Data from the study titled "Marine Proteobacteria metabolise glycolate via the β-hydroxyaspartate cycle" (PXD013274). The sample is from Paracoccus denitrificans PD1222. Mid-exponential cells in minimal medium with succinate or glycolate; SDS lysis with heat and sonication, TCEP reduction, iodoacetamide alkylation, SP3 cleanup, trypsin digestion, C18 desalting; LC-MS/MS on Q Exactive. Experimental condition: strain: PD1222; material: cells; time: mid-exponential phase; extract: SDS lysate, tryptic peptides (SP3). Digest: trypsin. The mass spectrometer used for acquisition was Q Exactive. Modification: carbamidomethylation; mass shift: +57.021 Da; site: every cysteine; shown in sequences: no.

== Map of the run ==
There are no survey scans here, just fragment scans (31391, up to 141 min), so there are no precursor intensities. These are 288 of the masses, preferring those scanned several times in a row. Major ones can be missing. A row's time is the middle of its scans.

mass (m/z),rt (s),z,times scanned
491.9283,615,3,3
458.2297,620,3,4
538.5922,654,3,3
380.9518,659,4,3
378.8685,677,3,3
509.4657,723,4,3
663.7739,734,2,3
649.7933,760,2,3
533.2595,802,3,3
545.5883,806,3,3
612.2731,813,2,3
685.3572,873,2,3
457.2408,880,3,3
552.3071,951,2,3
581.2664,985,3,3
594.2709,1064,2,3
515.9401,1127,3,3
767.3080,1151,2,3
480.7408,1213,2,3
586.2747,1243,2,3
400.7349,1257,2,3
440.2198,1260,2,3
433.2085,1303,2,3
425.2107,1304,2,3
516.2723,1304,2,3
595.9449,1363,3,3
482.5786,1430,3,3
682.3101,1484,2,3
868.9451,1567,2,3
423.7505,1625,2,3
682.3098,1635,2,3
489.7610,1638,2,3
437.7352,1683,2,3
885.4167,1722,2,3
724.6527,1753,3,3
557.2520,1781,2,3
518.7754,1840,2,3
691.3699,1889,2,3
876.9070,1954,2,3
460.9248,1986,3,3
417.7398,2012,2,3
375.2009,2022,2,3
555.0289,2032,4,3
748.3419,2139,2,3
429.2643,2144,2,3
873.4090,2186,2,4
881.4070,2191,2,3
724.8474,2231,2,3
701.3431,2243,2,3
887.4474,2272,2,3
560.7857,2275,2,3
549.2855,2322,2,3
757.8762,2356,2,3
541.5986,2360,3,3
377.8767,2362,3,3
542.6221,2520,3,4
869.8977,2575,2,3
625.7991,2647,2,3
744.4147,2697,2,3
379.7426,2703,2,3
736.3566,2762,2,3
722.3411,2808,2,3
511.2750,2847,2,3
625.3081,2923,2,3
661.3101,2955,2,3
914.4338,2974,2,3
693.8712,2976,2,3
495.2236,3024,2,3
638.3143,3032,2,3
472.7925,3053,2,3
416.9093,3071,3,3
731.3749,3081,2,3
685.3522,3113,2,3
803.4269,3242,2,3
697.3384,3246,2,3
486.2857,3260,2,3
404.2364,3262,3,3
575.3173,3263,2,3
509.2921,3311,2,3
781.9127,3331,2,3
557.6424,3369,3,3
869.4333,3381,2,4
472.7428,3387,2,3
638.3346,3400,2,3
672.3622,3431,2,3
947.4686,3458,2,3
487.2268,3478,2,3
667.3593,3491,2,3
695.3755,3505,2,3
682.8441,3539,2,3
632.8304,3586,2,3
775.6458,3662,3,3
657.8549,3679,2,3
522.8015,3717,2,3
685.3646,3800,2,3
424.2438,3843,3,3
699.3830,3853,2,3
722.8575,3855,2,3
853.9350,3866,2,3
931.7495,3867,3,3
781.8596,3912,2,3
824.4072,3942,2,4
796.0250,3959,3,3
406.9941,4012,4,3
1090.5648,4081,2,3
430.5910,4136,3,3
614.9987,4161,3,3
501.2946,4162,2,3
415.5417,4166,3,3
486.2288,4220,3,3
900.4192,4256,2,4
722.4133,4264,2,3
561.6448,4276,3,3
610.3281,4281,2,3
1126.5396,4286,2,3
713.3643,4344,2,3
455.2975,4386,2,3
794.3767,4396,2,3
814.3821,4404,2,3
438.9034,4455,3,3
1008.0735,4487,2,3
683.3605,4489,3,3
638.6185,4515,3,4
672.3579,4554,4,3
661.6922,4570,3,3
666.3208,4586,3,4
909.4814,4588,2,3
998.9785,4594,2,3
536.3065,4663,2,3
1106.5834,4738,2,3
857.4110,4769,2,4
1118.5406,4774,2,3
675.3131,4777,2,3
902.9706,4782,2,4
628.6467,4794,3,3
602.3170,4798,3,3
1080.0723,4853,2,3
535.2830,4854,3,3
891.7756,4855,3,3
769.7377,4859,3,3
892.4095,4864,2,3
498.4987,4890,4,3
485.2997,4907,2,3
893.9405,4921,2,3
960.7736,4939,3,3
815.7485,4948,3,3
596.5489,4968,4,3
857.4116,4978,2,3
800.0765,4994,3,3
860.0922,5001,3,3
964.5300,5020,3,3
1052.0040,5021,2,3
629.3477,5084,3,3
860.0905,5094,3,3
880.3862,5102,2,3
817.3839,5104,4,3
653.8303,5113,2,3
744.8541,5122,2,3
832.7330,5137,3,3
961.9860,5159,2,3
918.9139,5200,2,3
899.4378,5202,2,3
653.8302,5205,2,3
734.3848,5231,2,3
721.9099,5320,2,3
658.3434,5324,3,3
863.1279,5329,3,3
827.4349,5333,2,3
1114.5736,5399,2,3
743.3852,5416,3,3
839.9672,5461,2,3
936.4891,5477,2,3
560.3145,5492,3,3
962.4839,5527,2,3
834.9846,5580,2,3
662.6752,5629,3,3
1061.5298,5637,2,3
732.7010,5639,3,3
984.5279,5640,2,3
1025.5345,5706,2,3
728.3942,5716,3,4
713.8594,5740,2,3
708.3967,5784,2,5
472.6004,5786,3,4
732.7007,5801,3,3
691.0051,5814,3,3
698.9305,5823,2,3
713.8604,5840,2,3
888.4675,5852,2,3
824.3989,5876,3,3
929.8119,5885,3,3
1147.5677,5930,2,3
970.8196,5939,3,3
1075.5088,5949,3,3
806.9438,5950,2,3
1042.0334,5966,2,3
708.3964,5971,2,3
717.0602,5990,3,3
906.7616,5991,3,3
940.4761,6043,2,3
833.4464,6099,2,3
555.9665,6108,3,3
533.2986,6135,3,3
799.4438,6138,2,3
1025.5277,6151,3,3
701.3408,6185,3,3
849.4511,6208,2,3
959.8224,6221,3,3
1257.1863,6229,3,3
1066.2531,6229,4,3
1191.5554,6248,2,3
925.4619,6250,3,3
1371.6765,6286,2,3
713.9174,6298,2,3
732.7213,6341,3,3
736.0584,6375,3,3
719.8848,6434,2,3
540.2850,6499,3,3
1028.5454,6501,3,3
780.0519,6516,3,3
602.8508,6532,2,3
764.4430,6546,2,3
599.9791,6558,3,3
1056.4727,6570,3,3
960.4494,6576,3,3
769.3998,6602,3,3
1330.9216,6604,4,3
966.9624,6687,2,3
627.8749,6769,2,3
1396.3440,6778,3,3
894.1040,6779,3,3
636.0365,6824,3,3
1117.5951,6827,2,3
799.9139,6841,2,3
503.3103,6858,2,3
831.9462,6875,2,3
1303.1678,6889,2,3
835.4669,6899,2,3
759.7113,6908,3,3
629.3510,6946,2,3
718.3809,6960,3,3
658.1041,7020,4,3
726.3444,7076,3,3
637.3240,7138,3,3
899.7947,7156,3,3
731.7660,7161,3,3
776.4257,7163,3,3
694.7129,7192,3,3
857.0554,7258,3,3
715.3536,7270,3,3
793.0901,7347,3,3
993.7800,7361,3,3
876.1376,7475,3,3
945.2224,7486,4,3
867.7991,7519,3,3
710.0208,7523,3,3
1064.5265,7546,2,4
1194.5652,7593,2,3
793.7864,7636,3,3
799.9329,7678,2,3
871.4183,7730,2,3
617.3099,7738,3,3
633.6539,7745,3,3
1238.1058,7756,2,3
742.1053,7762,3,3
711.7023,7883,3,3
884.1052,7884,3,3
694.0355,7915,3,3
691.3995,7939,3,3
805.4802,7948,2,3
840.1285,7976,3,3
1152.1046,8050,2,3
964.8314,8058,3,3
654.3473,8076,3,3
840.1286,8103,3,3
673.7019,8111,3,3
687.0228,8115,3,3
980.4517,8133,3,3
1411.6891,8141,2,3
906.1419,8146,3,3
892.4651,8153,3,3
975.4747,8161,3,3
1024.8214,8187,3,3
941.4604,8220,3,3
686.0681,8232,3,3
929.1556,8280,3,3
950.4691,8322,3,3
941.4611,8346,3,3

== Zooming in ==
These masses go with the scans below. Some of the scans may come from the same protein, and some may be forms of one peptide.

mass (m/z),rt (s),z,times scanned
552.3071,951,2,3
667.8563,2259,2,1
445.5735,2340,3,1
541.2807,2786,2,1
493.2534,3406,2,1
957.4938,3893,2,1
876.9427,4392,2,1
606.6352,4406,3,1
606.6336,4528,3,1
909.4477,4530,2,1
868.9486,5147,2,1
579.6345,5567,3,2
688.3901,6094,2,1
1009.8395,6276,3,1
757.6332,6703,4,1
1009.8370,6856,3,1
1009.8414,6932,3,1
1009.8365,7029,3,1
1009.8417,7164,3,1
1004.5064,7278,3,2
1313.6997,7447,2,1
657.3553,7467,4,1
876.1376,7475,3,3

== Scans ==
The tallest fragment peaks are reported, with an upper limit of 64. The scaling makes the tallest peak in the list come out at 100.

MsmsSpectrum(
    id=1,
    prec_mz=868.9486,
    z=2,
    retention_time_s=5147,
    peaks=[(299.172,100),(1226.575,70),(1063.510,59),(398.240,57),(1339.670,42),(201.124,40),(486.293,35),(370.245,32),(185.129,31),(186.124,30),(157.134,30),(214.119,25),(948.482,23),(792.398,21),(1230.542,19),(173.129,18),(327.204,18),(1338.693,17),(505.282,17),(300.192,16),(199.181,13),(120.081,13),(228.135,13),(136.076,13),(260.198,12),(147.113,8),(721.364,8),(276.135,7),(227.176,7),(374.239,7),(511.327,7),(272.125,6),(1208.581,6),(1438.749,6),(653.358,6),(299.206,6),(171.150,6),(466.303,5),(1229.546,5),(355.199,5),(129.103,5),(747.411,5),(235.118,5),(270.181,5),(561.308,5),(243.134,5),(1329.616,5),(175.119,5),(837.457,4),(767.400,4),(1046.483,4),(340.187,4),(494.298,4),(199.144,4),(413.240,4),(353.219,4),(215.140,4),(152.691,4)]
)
Candidates, best first:
1) AINVLYDGVASEMNLK (very strong)
Assigned peaks:
y1-H2O	129.103
Imm-Y	136.076
y1	147.113
a2	157.134
b2	185.129
internal NV-CO	186.124
internal NV	214.119
internal IN	228.135
y2	260.198
internal DGV	272.125
b3	299.172
internal INV	327.204
a4	370.245
y3	374.239
b4	398.240
b5-NH3	494.298
y4	505.282
b5	511.327
y6	721.364
y7	792.398
y9	948.482
y10-NH3	1046.483
y10	1063.510
y11	1226.575
y12	1339.670

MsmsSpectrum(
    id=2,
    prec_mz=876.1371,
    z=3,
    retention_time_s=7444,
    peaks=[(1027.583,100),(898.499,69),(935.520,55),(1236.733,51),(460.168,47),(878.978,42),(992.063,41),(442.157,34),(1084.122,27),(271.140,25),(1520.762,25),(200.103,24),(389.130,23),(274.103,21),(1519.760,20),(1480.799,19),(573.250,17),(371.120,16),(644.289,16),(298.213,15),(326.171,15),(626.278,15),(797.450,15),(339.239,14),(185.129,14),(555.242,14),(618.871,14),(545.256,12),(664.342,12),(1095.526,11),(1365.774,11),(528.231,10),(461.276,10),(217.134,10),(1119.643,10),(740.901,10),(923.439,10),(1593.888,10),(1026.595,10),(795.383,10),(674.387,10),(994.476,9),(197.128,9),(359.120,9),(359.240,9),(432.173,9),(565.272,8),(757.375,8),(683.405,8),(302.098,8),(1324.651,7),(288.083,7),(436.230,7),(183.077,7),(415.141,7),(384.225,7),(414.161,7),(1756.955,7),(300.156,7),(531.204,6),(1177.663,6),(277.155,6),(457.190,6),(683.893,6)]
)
Candidates, best first:
1) TGDDAIAILYLDEPLKPEALEALR (very strong)
Assigned peaks:
internal AI	185.129
b3	274.103
internal LY	277.155
internal GDD	288.083
internal IAI	298.213
internal DAI	300.156
internal DDA	302.098
internal PLK	339.239
internal GDDA	359.120
y3	359.240
b4-H2O	371.120
b4	389.130
a5	432.173
b5-H2O	442.157
b5	460.168
internal AILY	461.276
a6	545.256
b6-H2O	555.242
b6	573.250
y11(2+)	618.871
b7-H2O	626.278
b7	644.289
y12-H2O(2+)	674.387
y13(2+)	740.901
b8	757.375
y14(2+)	797.450
y15(2+)	878.978
y8	898.499
y16(2+)	935.520
y17(2+)	992.063
y9	1026.595
y18(2+)	1027.583
y19(2+)	1084.122
y20(2+)	1119.643
y11	1236.733
y12	1365.774
y13	1480.799
y14	1593.888
y15	1756.955

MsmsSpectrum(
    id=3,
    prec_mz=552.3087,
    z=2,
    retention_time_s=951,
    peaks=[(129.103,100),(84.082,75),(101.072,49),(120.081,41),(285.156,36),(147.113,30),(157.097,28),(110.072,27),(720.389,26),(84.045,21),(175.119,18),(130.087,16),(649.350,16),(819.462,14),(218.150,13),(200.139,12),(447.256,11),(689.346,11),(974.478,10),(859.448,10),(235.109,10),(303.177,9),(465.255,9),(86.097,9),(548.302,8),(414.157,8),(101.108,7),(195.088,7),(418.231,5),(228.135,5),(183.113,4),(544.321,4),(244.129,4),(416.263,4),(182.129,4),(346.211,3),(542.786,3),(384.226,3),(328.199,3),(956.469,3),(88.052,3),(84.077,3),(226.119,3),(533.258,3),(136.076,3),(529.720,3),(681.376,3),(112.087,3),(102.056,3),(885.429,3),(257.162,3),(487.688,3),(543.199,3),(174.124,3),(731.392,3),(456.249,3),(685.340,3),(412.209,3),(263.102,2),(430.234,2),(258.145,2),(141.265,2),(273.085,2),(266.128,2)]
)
Candidates, best first:
1) GVQVATTTQAK (very strong)
Assigned peaks:
Imm-Q-NH3	84.045
Imm-K-NH3	84.082
Imm-Q	101.072
Imm-K	101.108
a2	129.103
y1-NH3	130.087
y1	147.113
b2	157.097
y2-H2O	200.139
y2	218.150
internal VQ	228.135
a3	257.162
b3	285.156
y3-H2O	328.199
y3	346.211
b4	384.226
y4-NH3	430.234
y4	447.256
y9-H2O(2+)	465.255
y5	548.302
y6	649.350
y7	720.389
y8	819.462

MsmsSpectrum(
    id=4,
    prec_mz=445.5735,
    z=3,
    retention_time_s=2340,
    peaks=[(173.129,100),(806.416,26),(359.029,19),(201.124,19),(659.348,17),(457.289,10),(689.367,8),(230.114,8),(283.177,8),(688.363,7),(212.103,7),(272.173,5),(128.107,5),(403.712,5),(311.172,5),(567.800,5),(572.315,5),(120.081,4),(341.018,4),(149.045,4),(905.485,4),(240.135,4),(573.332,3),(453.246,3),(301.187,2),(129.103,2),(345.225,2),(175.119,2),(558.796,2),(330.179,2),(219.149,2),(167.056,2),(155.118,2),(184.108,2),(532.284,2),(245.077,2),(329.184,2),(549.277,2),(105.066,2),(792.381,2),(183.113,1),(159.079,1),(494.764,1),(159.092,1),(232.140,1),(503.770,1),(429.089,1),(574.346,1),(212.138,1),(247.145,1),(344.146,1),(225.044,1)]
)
Candidates, best first:
1) SIAGTVFSDGKPR (very strong)
Assigned peaks:
Imm-F	120.081
a2	173.129
y1	175.119
b2-H2O	183.113
b2	201.124
internal AGT-H2O	212.103
internal VF-CO	219.149
internal AGT	230.114
internal VF	247.145
y2	272.173
internal GKP	283.177
a4	301.187
b4-H2O	311.172
b4	329.184
y6(2+)	330.179
y7(2+)	403.712
y8(2+)	453.246
y4	457.289
y9-H2O(2+)	494.764
y9(2+)	503.770
y11-H2O(2+)	558.796
y11(2+)	567.800
y5	572.315
y6	659.348
y7	806.416
y8	905.485

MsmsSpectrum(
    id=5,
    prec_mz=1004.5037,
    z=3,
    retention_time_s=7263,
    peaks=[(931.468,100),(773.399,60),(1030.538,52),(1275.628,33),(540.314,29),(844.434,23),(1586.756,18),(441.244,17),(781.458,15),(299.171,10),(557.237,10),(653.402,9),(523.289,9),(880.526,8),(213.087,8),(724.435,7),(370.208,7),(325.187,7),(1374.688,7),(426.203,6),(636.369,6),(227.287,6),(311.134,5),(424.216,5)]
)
Candidates, best first:
1) ALNAAVIAGVMQATNPDVNMVSAPVMAAER (strong)
Assigned peaks:
internal PD	213.087
b3	299.171
b4	370.208
b5-NH3	424.216
b5	441.244
b6-NH3	523.289
b6	540.314
internal PDVNM	557.237
b7-NH3	636.369
b7	653.402
b8	724.435
y7	773.399
b9	781.458
y8	844.434
b10	880.526
y9	931.468
y10	1030.538
y12	1275.628
y13	1374.688
y15	1586.756

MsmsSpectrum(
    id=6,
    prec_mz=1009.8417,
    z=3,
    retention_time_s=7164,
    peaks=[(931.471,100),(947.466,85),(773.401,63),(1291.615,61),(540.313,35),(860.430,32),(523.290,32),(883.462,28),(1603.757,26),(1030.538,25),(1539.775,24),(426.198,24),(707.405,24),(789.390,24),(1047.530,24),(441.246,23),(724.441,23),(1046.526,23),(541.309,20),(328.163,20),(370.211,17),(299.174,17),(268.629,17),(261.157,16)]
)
Relative to scan 5, the neutral mass is about 16.01 Da heavier. Recurring here: scan 5's b3, b4, b5, b6 and b8. Moved by the same mass: that scan's y8 to 860.430, y9 to 947.466, y12 to 1291.615.
Candidates, best first:
1) ALNAAVIAGVMQATNPDVNMVSAPVM(ox)AAER (moderate)
2) ALNAAVIAGVMQATNPDVNM(ox)VSAPVMAAER (very weak)
The fragments leave the site open.
Assigned peaks (first sequence):
b3	299.174
b4	370.211
internal NPDV	426.198
b5	441.246
b6-NH3	523.290
b6	540.313
b8-NH3	707.405
b8	724.441
y7	789.390
y8	860.430
y9-CH4SO	883.462
y9	947.466
y10	1046.526
y10 M+1	1047.530
y12	1291.615

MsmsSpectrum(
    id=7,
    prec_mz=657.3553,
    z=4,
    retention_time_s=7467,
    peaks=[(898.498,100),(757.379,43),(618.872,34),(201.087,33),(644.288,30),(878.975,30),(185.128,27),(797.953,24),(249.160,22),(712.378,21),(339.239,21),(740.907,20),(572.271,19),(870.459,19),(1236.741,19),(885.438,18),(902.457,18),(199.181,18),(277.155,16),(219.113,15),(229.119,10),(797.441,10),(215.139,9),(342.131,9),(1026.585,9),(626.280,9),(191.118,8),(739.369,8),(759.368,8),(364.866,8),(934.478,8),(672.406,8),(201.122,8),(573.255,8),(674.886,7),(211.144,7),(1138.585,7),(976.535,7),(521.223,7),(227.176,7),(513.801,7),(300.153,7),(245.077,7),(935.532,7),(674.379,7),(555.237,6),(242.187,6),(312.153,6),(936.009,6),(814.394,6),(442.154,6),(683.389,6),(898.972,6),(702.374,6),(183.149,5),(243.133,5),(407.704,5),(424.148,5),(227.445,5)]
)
Same neutral mass as scan 2, in a different charge state and at about the same time. The peaks in common include scan 2's y8, y9, y11, y11(2+), y13(2+), y14(2+), y15(2+) and y16(2+).
Candidates, best first:
1) TGDDAIAILYLDEPLKPEALEALR (strong)
Assigned peaks:
internal PL-CO	183.149
internal AI	185.128
internal IL-CO	199.181
internal EA	201.087
internal LD-CO	201.122
internal PL	211.144
internal LE-CO	215.139
internal IL	227.176
internal LD	229.119
internal LK	242.187
internal LE	243.133
internal DE	245.077
internal LY-CO	249.160
internal LY	277.155
internal PLK	339.239
internal DEP	342.131
b5-H2O	442.154
y9(2+)	513.801
internal YLDE	521.223
b6-H2O	555.237
b6	573.255
y11(2+)	618.872
b7-H2O	626.280
b7	644.288
y6	672.406
y12-H2O(2+)	674.379
y12-NH3(2+)	674.886
y12(2+)	683.389
b8-H2O	739.369
y13(2+)	740.907
b8	757.379
y14(2+)	797.441
b9	870.459
y15(2+)	878.975
y8	898.498
y16(2+)	935.532
y9	1026.585
y11	1236.741

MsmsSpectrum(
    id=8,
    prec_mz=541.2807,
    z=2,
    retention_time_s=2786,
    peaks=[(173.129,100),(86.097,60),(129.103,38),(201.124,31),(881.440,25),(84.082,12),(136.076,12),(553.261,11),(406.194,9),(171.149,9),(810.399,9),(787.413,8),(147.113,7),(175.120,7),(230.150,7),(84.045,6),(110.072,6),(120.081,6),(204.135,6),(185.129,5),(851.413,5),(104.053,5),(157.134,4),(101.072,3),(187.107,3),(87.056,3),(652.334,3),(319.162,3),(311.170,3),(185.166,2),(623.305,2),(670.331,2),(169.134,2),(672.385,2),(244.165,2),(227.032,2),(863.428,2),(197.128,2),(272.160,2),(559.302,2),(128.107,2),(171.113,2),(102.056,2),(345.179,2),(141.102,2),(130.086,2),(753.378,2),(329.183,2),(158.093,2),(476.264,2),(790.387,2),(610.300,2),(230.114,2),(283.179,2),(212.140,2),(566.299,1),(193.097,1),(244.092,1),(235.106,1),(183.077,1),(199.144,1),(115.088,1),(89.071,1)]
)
Compared with scan 4, this peptide measures about 253.15 Da lighter. Recurring here: that scan's b2 and b4. Shifted by that mass: that scan's y4 to 204.135 (y2 here), y5 to 319.162 (y3 here), y6 to 406.194 (y4 here), y7 to 553.261 (y5 here), y8 to 652.334 (y6 here).
Candidates, best first:
1) SIAGTVFSDGK (very strong)
Assigned peaks:
Imm-K-NH3	84.082
Imm-L/I	86.097
Imm-F	120.081
y1-H2O	129.103
y1-NH3	130.086
y1	147.113
internal IA-CO	157.134
a2	173.129
internal IA	185.129
y2-NH3	187.107
b2	201.124
y2	204.135
internal AGT	230.114
internal FS	235.106
a3	244.165
b3	272.160
b4-H2O	311.170
y3	319.162
b4	329.183
y4	406.194
y5	553.261
y6	652.334
y7	753.378
y8	810.399
y9-H2O	863.428
y9	881.440

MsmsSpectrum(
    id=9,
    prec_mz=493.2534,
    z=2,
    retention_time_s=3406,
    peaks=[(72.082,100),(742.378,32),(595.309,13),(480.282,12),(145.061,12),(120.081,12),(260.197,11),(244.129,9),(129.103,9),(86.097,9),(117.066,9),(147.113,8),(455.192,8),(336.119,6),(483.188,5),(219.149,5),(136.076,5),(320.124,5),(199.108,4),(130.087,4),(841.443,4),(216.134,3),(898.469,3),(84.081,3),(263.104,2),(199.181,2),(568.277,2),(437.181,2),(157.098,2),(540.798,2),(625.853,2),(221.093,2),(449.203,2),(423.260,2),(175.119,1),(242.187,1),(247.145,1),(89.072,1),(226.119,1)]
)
Candidates, best first:
1) SGVFDGYIK (very strong)
Assigned peaks:
Imm-V	72.082
Imm-K-NH3	84.081
Imm-L/I	86.097
a2	117.066
Imm-F	120.081
y1-H2O	129.103
y1-NH3	130.087
Imm-Y	136.076
b2	145.061
y1	147.113
internal GV	157.098
a3	216.134
internal VF-CO	219.149
internal GY	221.093
b3-H2O	226.119
y2-H2O	242.187
b3	244.129
internal VF	247.145
y2	260.197
internal FD	263.104
internal FDG	320.124
internal DGY	336.119
y3	423.260
internal DGYI	449.203
y4	480.282
internal FDGY	483.188
y5	595.309
y6	742.378
y7	841.443
y8	898.469

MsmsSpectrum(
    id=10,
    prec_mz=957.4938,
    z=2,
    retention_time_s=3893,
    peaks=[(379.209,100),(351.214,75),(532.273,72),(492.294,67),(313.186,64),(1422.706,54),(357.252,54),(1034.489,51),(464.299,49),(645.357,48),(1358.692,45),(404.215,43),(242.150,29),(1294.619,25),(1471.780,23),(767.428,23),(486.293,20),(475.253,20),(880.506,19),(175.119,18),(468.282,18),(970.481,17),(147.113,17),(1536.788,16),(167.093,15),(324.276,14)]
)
Candidates, best first:
1) LAGHLGAFIGQM(ox)TDEPIK (very strong)
Assigned peaks:
y1	147.113
b3	242.150
a4	351.214
y3	357.252
b4	379.209
a5	464.299
y4-H2O	468.282
y4	486.293
b5	492.294
b8	767.428
b9	880.506
y9-CH4SO	970.481
y9	1034.489
y13-CH4SO	1358.692
y13	1422.706
y14-CH4SO	1471.780

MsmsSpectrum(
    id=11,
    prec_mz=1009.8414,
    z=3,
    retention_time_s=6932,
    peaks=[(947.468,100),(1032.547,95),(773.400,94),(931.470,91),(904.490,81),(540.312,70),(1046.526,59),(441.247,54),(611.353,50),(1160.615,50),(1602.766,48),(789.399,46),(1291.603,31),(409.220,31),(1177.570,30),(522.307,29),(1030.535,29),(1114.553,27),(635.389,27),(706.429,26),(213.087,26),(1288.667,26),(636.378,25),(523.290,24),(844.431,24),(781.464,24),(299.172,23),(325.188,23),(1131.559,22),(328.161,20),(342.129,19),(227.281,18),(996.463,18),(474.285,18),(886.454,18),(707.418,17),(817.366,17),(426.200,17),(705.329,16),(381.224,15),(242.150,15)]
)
Against scan 5, this peptide measures about 16.01 Da heavier. Shared peaks include scan 5's b3, b5, b6, b9, y7, y8, y9 and y10. Shifted by that mass: scan 5's y15 to 1602.766.
Candidates, best first:
1) ALNAAVIAGVMQATNPDVNM(ox)VSAPVMAAER (strong)
Assigned peaks:
internal PD	213.087
internal AAV	242.150
b3	299.172
internal NPDV	426.200
b5	441.247
b6-H2O	522.307
b6-NH3	523.290
b6	540.312
b7-H2O	635.389
b7-NH3	636.378
b8-H2O	706.429
b8-NH3	707.418
y7	773.400
b9	781.464
y8	844.431
y9	931.470
y10	1030.535
y11	1177.570
y12	1291.603
y15	1602.766

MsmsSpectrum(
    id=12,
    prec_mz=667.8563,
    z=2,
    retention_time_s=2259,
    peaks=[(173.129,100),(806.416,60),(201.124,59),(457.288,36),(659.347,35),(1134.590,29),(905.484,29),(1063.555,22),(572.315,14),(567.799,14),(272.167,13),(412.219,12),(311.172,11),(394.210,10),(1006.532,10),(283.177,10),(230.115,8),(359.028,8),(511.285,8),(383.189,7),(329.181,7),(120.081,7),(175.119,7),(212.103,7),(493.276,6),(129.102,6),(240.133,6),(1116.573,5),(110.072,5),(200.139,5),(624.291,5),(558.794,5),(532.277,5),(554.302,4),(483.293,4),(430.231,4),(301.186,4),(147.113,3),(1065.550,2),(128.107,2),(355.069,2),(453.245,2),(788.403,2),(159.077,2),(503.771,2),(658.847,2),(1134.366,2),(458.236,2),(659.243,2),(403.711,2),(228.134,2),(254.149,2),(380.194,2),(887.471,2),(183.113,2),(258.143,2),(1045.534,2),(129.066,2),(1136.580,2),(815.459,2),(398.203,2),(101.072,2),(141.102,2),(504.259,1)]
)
Same neutral mass as scan 4, at another charge. The peaks in common include scan 4's y5, y6, y7, y7(2+), y8, y8(2+), y9(2+) and y11(2+).
Candidates, best first:
1) SIAGTVFSDGKPR (very strong)
Assigned peaks:
internal AG-CO	101.072
Imm-F	120.081
internal AG	129.066
internal GT	159.077
a2	173.129
y1	175.119
b2-H2O	183.113
b2	201.124
internal AGT-H2O	212.103
internal AGT	230.115
internal GTV-H2O	240.133
b3-H2O	254.149
internal GTV	258.143
internal GKP	283.177
a4	301.186
b4-H2O	311.172
b4	329.181
internal DGKP	398.203
y7(2+)	403.711
b5-H2O	412.219
b5	430.231
y8(2+)	453.245
y4	457.288
y9(2+)	503.771
b6-H2O	511.285
b11(2+)	532.277
y5-H2O	554.302
y11-H2O(2+)	558.794
y11(2+)	567.799
y5	572.315
precursor-H2O(2+)	658.847
y6	659.347
y7-H2O	788.403
y7	806.416
y8-H2O	887.471
y8	905.484
y9	1006.532
b11-H2O	1045.534
y11-H2O	1116.573
y11	1134.590

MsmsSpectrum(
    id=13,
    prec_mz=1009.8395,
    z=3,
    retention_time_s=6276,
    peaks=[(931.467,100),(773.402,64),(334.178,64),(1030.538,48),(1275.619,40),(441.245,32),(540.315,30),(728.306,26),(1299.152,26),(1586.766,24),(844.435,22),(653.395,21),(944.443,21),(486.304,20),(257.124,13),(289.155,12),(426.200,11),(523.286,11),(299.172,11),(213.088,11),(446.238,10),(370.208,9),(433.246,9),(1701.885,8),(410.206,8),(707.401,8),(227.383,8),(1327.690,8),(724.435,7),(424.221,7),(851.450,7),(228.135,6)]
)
Same precursor as scan 11, but 11 min earlier. A modification may sit on another residue here, which would move the fragments between the two sites. The peaks in common include scan 11's b3, b5, b6, y7, y8, y9 and y10.
Candidates, best first:
1) ALNAAVIAGVM(ox)QATNPDVNMVSAPVMAAER (strong)
Assigned peaks:
internal PD	213.088
internal LN	228.135
internal NAA	257.124
b3	299.172
b4	370.208
b5-NH3	424.221
internal NPDV	426.200
b5	441.245
y4	446.238
b6-NH3	523.286
b6	540.315
b7	653.395
b8	724.435
y7	773.402
y8	844.435
y9	931.467
y10	1030.538
y12	1275.619
y15	1586.766

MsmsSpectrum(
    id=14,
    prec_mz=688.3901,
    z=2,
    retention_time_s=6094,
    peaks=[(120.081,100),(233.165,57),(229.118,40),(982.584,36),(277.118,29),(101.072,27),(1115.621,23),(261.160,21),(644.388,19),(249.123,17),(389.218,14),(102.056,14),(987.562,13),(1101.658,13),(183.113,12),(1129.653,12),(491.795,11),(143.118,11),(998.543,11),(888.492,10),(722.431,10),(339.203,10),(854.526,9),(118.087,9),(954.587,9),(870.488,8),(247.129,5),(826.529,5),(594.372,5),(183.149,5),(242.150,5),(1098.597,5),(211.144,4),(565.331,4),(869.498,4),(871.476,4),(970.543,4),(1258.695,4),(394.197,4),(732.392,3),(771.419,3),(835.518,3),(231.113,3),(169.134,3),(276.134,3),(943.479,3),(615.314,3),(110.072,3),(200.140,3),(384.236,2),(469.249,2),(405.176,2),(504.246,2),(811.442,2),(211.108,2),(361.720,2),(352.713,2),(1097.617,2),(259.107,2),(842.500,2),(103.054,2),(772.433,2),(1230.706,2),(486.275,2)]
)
Candidates, best first:
1) FLQVRPLQFEV (very strong)
Assigned peaks:
Imm-Q	101.072
Imm-E	102.056
y1	118.087
Imm-F	120.081
internal PL-CO	183.149
internal PL	211.144
y2-H2O	229.118
a2	233.165
internal LQ	242.150
y2	247.129
internal FE-CO	249.123
internal FE-H2O	259.107
b2	261.160
internal QF	276.134
internal FE	277.118
internal PLQ	339.203
internal QVR	384.236
b3	389.218
y3	394.197
internal QFE	405.176
internal PLQF	486.275
b8(2+)	491.795
y4-H2O	504.246
b9(2+)	565.331
internal PLQFE	615.314
b5	644.388
y6	732.392
a7	826.529
b7	854.526
y7-H2O	870.488
y7	888.492
a8	954.587
y8-NH3	970.543
b8	982.584
y8	987.562
y9-H2O	1097.617
y9-NH3	1098.597
a9	1101.658
y9	1115.621
b9	1129.653
a10	1230.706
b10	1258.695

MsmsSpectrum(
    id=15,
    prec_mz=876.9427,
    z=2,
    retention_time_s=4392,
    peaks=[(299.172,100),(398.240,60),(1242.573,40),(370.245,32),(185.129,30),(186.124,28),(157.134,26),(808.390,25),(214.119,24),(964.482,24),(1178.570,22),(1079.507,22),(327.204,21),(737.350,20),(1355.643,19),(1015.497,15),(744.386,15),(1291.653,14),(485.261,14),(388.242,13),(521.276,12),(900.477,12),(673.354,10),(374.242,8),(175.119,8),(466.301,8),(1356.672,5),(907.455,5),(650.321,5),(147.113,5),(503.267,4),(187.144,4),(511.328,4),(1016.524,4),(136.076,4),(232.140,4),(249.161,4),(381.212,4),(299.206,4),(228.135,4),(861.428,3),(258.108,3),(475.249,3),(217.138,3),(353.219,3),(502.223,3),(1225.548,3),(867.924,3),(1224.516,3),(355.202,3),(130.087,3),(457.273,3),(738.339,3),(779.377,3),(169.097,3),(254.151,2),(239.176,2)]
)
Relative to scan 1, this peptide measures about 15.99 Da heavier. Recurring here: that scan's b2, b3, b4, b5, y1 and y3. Moved by the same mass: that scan's y4 to 521.276, y6 to 737.350, y7 to 808.390, y9 to 964.482, y10 to 1079.507.
Candidates, best first:
1) AINVLYDGVASEM(ox)NLK (very strong)
Assigned peaks:
y1-NH3	130.087
Imm-Y	136.076
y1	147.113
a2	157.134
b2	185.129
internal NV-CO	186.124
internal NV	214.119
internal IN	228.135
b3	299.172
internal INV	327.204
a4	370.245
y3	374.242
b4-NH3	381.212
b4	398.240
y4-H2O	503.267
b5	511.328
y4	521.276
y5	650.321
y6-CH4SO	673.354
y6	737.350
y7-CH4SO	744.386
y7	808.390
y9-CH4SO	900.477
y8	907.455
y9	964.482
y10	1079.507
y11-CH4SO	1178.570
y11-NH3	1225.548
y11	1242.573
y12-CH4SO	1291.653
y12	1355.643

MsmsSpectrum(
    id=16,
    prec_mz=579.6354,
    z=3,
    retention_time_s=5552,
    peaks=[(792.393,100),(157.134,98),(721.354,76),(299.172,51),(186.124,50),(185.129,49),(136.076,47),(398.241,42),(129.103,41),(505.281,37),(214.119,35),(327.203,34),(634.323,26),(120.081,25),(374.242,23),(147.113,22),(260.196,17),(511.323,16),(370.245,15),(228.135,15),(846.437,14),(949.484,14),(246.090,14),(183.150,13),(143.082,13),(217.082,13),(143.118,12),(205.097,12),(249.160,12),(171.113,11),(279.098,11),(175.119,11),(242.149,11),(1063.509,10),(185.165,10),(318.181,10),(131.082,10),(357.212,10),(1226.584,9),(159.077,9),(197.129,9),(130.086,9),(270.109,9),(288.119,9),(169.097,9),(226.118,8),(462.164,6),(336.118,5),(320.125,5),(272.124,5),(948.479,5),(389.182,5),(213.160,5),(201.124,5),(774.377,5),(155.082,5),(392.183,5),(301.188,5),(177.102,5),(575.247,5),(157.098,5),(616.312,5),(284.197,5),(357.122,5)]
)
The same neutral mass as scan 1, at another charge, but 7 min later. Shared peaks include that scan's y2, y3, y4, y6, y7, y9, y10 and y11.
Candidates, best first:
1) AINVLYDGVASEMNLK (very strong)
Assigned peaks:
y1-H2O	129.103
y1-NH3	130.086
internal AS-CO	131.082
Imm-Y	136.076
internal VA-CO	143.118
y1	147.113
internal GV	157.098
a2	157.134
internal AS	159.077
internal VA	171.113
b2	185.129
internal VL-CO	185.165
internal NV-CO	186.124
internal VL	213.160
internal NV	214.119
internal SE	217.082
internal IN	228.135
internal MN	246.090
y2	260.196
internal ASE-H2O	270.109
internal DGV	272.124
internal YD	279.098
internal ASE	288.119
b3	299.172
internal INV	327.203
internal YDG	336.118
y3-NH3	357.212
a4	370.245
y3	374.242
internal LYD	392.183
b4	398.241
internal SEMN	462.164
y4	505.281
b5	511.323
y5-H2O	616.312
y5	634.323
y6	721.354
y7-H2O	774.377
y7	792.393
b8	846.437
y9	948.479
y10	1063.509
y11	1226.584

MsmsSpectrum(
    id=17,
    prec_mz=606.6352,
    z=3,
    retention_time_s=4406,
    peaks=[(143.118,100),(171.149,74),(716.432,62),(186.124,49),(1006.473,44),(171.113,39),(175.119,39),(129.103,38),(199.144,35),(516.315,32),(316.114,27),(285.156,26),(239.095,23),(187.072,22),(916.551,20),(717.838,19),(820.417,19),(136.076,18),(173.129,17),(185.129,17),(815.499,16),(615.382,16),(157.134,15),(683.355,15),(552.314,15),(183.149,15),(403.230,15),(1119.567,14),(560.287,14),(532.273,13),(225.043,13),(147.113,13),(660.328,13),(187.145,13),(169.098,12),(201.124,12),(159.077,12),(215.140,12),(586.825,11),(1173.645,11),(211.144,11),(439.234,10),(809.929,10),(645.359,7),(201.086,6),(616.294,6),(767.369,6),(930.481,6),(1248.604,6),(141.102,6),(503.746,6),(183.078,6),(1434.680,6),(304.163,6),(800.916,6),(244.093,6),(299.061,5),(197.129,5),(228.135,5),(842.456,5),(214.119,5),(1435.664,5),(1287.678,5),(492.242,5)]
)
Candidates, best first:
1) GINVDAEIGEHMLYTR (very strong)
Assigned peaks:
Imm-Y	136.076
a2	143.118
b2	171.113
y1	175.119
b3	285.156
internal DAE	316.114
y3	439.234
y8(2+)	503.746
y4	552.314
y9(2+)	560.287
y10-NH3(2+)	616.294
y11(2+)	660.328
y5	683.355
y12(2+)	717.838
y13(2+)	767.369
y6	820.417
y8	1006.473
y9	1119.567
y10	1248.604
y12	1434.680

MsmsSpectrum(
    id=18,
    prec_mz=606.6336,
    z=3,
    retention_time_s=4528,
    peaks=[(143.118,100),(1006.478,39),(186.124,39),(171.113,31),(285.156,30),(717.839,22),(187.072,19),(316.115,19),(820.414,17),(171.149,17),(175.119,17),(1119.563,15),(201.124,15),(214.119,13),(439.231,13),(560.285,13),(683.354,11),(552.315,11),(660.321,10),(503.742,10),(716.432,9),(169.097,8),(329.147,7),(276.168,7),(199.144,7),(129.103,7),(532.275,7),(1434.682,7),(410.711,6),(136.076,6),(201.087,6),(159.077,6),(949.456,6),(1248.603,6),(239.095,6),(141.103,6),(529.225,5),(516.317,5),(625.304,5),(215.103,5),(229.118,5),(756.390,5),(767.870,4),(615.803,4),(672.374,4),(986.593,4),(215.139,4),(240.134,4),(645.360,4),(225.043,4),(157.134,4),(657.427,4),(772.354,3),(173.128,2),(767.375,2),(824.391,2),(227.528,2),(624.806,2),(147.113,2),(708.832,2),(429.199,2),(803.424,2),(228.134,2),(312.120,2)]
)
Same precursor as scan 17, but 2 min later. Recurring here: scan 17's y8(2+), y9, y9(2+), y10, y11(2+), y12, y12(2+) and y13(2+).
Candidates, best first:
1) GINVDAEIGEHMLYTR (very strong)
Assigned peaks:
Imm-Y	136.076
a2	143.118
internal DA-CO	159.077
b2	171.113
y1	175.119
internal NV-CO	186.124
internal DA	187.072
internal AE	201.087
internal NV	214.119
internal VD	215.103
internal IN	228.134
y2	276.168
b3	285.156
internal DAE	316.115
internal NVD	329.147
y6(2+)	410.711
internal DAEI	429.199
y3	439.231
y8(2+)	503.742
y4	552.315
y9(2+)	560.285
y10-H2O(2+)	615.803
y10(2+)	624.806
y11(2+)	660.321
y5	683.354
y12-H2O(2+)	708.832
y12(2+)	717.839
y13(2+)	767.375
y13(2+) M+1	767.870
y6	820.414
y14(2+)	824.391
y7	949.456
y8	1006.478
y9	1119.563
y10	1248.603
y12	1434.682

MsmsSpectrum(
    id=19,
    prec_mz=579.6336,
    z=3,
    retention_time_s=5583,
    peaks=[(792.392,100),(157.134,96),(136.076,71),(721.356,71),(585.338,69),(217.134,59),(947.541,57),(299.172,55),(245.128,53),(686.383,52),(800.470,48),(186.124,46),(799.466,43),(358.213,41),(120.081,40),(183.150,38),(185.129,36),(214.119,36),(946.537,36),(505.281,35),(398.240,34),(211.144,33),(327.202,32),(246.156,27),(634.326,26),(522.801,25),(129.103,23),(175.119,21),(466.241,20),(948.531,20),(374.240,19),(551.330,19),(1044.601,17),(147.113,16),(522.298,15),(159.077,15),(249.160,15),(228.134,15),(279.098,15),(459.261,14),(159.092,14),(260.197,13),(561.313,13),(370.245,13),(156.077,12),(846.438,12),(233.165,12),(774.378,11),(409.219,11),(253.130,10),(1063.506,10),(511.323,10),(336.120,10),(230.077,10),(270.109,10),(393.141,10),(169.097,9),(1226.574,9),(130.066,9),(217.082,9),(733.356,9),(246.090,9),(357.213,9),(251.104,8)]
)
The same neutral mass as scan 1, in a different charge state, but 7 min later. Shared peaks include scan 1's y1, y2, y3, y4, y6, y7, y10 and y11.
Candidates, best first:
1) AINVLYDGVASEMNLK (very strong)
Assigned peaks:
y1-H2O	129.103
Imm-Y	136.076
y1	147.113
a2	157.134
b2	185.129
internal GVA	228.134
y2	260.197
b3	299.172
internal INV	327.202
internal YDG	336.120
y3-NH3	357.213
a4	370.245
y3	374.240
b4	398.240
y4	505.281
b5	511.323
y5	634.326
y6	721.356
y7-H2O	774.378
y7	792.392
b8	846.438
y10	1063.506
y11	1226.574
Probable co-eluting peptide: LPFLTPLEAR (2+, m/z 578.84): y1 175.119, b2 211.144, y2 246.156, b3 358.213, y5 585.338, y6 686.383, y7 799.466, y8 946.537

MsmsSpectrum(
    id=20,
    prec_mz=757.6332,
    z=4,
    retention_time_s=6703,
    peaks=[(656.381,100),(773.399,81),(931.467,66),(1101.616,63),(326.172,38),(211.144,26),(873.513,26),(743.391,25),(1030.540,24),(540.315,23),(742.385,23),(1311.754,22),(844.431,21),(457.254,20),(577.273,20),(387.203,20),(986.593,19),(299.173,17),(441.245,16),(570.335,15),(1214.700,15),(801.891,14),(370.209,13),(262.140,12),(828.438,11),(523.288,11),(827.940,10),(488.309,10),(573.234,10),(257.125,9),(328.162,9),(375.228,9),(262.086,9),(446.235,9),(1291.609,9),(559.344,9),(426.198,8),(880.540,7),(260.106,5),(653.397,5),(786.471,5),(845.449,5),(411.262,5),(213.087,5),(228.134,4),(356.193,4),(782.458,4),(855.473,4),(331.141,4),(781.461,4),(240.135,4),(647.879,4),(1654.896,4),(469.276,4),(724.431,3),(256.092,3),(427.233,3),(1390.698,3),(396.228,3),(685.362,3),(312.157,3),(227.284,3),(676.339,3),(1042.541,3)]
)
The same neutral mass as scan 11, in a different charge state, but 4 min earlier. Recurring here: scan 11's b5, b6, b9, y7, y8, y9, y10 and y12.
Candidates, best first:
1) ALNAAVIAGVMQATNPDVNM(ox)VSAPVMAAER (very strong)
Assigned peaks:
internal AGV	228.134
internal NAA	257.125
b3	299.173
internal PDV	312.157
internal NAAV	356.193
b4	370.209
y7(2+)	387.203
internal NPDV	426.198
b5	441.245
y4	446.235
b6-NH3	523.288
b6	540.315
internal PDVNM(ox)	573.234
y5	577.273
b7	653.397
y6	676.339
b8	724.431
y7	773.399
b9	781.461
y15(2+)	801.891
y8	844.431
b10	880.540
y9	931.467
y10	1030.540
y12	1291.609
y13	1390.698
Probable co-eluting peptide: AMPIDLSNLALLDK (2+, m/z 757.42): y2 262.140, y4 488.309, y5 559.344, y7 786.471, y9 986.593, y10 1101.616, y11 1214.700, y12 1311.754

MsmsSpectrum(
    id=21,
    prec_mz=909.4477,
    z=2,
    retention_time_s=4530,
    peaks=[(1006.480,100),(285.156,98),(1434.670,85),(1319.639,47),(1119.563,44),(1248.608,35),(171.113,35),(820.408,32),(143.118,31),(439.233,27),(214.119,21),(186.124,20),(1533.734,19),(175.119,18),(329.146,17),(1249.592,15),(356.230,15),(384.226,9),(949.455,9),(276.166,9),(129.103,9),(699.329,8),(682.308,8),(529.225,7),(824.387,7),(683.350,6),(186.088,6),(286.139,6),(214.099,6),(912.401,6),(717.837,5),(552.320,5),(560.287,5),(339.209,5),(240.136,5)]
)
The same neutral mass as scan 18, at another charge and at about the same time. Recurring here: that scan's y7, y8, y9, y9(2+), y10, y12, y12(2+) and y14(2+).
Candidates, best first:
1) GINVDAEIGEHMLYTR (very strong)
Assigned peaks:
a2	143.118
b2	171.113
y1	175.119
internal NV-CO	186.124
internal NV	214.119
y2	276.166
b3	285.156
internal VDA	286.139
internal NVD	329.146
a4	356.230
b4	384.226
y3	439.233
y4	552.320
y9(2+)	560.287
b7-NH3	682.308
y5	683.350
b7	699.329
y12(2+)	717.837
y6	820.408
y14(2+)	824.387
y7	949.455
y8	1006.480
y9	1119.563
y10	1248.608
y11	1319.639
y12	1434.670
y13	1533.734

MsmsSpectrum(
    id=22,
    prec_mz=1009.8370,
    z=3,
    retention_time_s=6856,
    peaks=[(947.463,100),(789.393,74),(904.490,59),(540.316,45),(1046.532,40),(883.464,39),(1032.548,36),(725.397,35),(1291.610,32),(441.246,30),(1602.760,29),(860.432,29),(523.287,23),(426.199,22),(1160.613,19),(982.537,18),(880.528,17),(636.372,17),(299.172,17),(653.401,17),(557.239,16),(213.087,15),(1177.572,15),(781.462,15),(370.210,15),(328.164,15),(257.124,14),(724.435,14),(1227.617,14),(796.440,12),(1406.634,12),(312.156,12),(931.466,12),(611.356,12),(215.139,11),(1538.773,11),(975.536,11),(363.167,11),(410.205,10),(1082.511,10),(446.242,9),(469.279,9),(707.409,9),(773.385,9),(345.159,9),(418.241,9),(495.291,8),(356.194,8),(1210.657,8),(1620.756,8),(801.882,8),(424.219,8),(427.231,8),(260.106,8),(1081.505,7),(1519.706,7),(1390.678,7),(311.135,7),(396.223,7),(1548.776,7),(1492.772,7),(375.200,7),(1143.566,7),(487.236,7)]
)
The same precursor as scan 13, but 10 min later. A modification may sit on another residue here, which would move the fragments between the two sites. Recurring here: that scan's b3, b4, b5, b6, b7, b8 and y4.
Candidates, best first:
1) ALNAAVIAGVMQATNPDVNMVSAPVM(ox)AAER (very strong)
Assigned peaks:
internal PD	213.087
internal NAA	257.124
internal MQ	260.106
b3	299.172
internal PDV	312.156
internal VNM	345.159
internal NAAV	356.194
b4	370.210
y3	375.200
b5-NH3	424.219
internal NPDV	426.199
b5	441.246
y4	446.242
b6-NH3	523.287
b6	540.316
internal PDVNM	557.239
b7-NH3	636.372
b7	653.401
b8-NH3	707.409
b8	724.435
y7-CH4SO	725.397
b9	781.462
y7	789.393
y15(2+)	801.882
y8	860.432
b10	880.528
y9-CH4SO	883.464
y9	947.463
y10-CH4SO	982.537
y10	1046.532
y11	1177.572
b13	1210.657
y12-CH4SO	1227.617
y12	1291.610
y13	1390.678
y15-CH4SO	1538.773
y15	1602.760
Probable co-eluting peptide: AYQAGGAACLSVLTDGPSFQGAPEFLTAAR (3+, m/z 1009.50): b3 363.167, y4 418.241, y8 904.490, y10 1032.548, y11 1160.613, y15 1548.776

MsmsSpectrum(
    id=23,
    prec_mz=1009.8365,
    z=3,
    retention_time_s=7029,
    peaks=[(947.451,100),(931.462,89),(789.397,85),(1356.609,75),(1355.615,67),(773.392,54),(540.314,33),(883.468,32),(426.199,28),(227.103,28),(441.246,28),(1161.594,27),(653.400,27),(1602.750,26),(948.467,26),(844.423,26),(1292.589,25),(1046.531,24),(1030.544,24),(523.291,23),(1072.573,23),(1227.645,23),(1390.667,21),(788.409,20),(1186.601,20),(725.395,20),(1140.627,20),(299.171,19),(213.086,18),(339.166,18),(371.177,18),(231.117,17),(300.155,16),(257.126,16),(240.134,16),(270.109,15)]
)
Same precursor as scan 22, but 3 min later. A modification may sit on another residue here, which would move the fragments between the two sites. Recurring here: scan 22's b3, b5, b6, b7, y13 and y15.
Candidates, best first:
1) ALNAAVIAGVMQATNPDVNM(ox)VSAPVMAAER (strong)
Assigned peaks:
internal NAA	257.126
b3	299.171
internal NPDV	426.199
b5	441.246
b6-NH3	523.291
b6	540.314
b7	653.400
y7	773.392
y8	844.423
y9	931.462
y28(3+)	948.467
y10	1030.544
y13	1390.667
y15	1602.750

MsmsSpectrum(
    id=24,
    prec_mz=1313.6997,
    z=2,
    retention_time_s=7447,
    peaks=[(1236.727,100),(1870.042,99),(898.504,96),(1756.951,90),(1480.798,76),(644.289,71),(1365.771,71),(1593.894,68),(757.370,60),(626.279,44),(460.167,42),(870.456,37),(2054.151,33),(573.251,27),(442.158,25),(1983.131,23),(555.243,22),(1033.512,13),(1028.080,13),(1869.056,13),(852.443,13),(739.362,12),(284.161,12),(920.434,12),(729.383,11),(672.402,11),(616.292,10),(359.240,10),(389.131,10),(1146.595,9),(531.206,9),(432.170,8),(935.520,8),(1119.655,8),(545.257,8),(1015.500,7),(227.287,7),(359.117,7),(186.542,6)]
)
The same neutral mass as scan 2, at another charge and at about the same time. Shared peaks include that scan's y8, y11, y12, y13, y14, y15, y16(2+) and y20(2+).
Candidates, best first:
1) TGDDAIAILYLDEPLKPEALEALR (very strong)
Assigned peaks:
internal GDDA	359.117
y3	359.240
b4	389.131
a5	432.170
b5-H2O	442.158
b5	460.167
a6	545.257
b6-H2O	555.243
b6	573.251
a7	616.292
b7-H2O	626.279
b7	644.289
y6	672.402
b8-H2O	739.362
b8	757.370
b9-H2O	852.443
b9	870.456
y8	898.504
y16(2+)	935.520
b10-H2O	1015.500
b10	1033.512
y20(2+)	1119.655
b11	1146.595
y11	1236.727
y12	1365.771
y13	1480.798
y14	1593.894
y15	1756.951
y16	1870.042
y17	1983.131
y18	2054.151

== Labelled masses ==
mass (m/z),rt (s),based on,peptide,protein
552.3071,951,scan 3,GVQVATTTQAK,D-3-phosphoglycerate dehydrogenase (A1B082)
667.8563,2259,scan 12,SIAGTVFSDGKPR,D-3-phosphoglycerate dehydrogenase (A1B082)
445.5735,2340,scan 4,SIAGTVFSDGKPR,D-3-phosphoglycerate dehydrogenase (A1B082)
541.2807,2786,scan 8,SIAGTVFSDGK,D-3-phosphoglycerate dehydrogenase (A1B082)
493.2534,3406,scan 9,SGVFDGYIK,D-3-phosphoglycerate dehydrogenase (A1B082)
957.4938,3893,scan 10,LAGHLGAFIGQM(ox)TDEPIK,D-3-phosphoglycerate dehydrogenase (A1B082)
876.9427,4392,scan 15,AINVLYDGVASEM(ox)NLK,D-3-phosphoglycerate dehydrogenase (A1B082)
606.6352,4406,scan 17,GINVDAEIGEHMLYTR,D-3-phosphoglycerate dehydrogenase (A1B082)
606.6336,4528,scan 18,GINVDAEIGEHMLYTR,D-3-phosphoglycerate dehydrogenase (A1B082)
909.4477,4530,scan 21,GINVDAEIGEHMLYTR,D-3-phosphoglycerate dehydrogenase (A1B082)
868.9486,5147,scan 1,AINVLYDGVASEMNLK,D-3-phosphoglycerate dehydrogenase (A1B082)
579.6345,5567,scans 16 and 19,AINVLYDGVASEMNLK,D-3-phosphoglycerate dehydrogenase (A1B082)
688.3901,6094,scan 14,FLQVRPLQFEV,D-3-phosphoglycerate dehydrogenase (A1B082)
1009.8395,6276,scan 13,ALNAAVIAGVM(ox)QATNPDVNMVSAPVMAAER,D-3-phosphoglycerate dehydrogenase (A1B082)
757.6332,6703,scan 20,ALNAAVIAGVMQATNPDVNM(ox)VSAPVMAAER,D-3-phosphoglycerate dehydrogenase (A1B082)
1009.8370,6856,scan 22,ALNAAVIAGVMQATNPDVNMVSAPVM(ox)AAER,D-3-phosphoglycerate dehydrogenase (A1B082)
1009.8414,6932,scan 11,ALNAAVIAGVMQATNPDVNM(ox)VSAPVMAAER,D-3-phosphoglycerate dehydrogenase (A1B082)
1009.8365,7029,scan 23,ALNAAVIAGVMQATNPDVNM(ox)VSAPVMAAER,D-3-phosphoglycerate dehydrogenase (A1B082)
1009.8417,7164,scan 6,ALNAAVIAGVMQATNPDVNMVSAPVM(ox)AAER (site uncertain),D-3-phosphoglycerate dehydrogenase (A1B082)
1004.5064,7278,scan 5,ALNAAVIAGVMQATNPDVNMVSAPVMAAER,D-3-phosphoglycerate dehydrogenase (A1B082)
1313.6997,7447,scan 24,TGDDAIAILYLDEPLKPEALEALR,D-3-phosphoglycerate dehydrogenase (A1B082)
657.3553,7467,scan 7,TGDDAIAILYLDEPLKPEALEALR,D-3-phosphoglycerate dehydrogenase (A1B082)
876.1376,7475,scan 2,TGDDAIAILYLDEPLKPEALEALR,D-3-phosphoglycerate dehydrogenase (A1B082)

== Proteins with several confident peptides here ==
- Scans 1, 2, 3, 4, 5, 6, 7, 8, 9, 10, 11, 12, 13, 14, 15, 16, 17, 18, 19, 20, 21, 22, 23 and 24: 10 peptides of D-3-phosphoglycerate dehydrogenase (Pden_0814, A1B082). These scans cover residues 332-415, 426-438, 444-459, 491-514 and 519-529 of its 529 residues.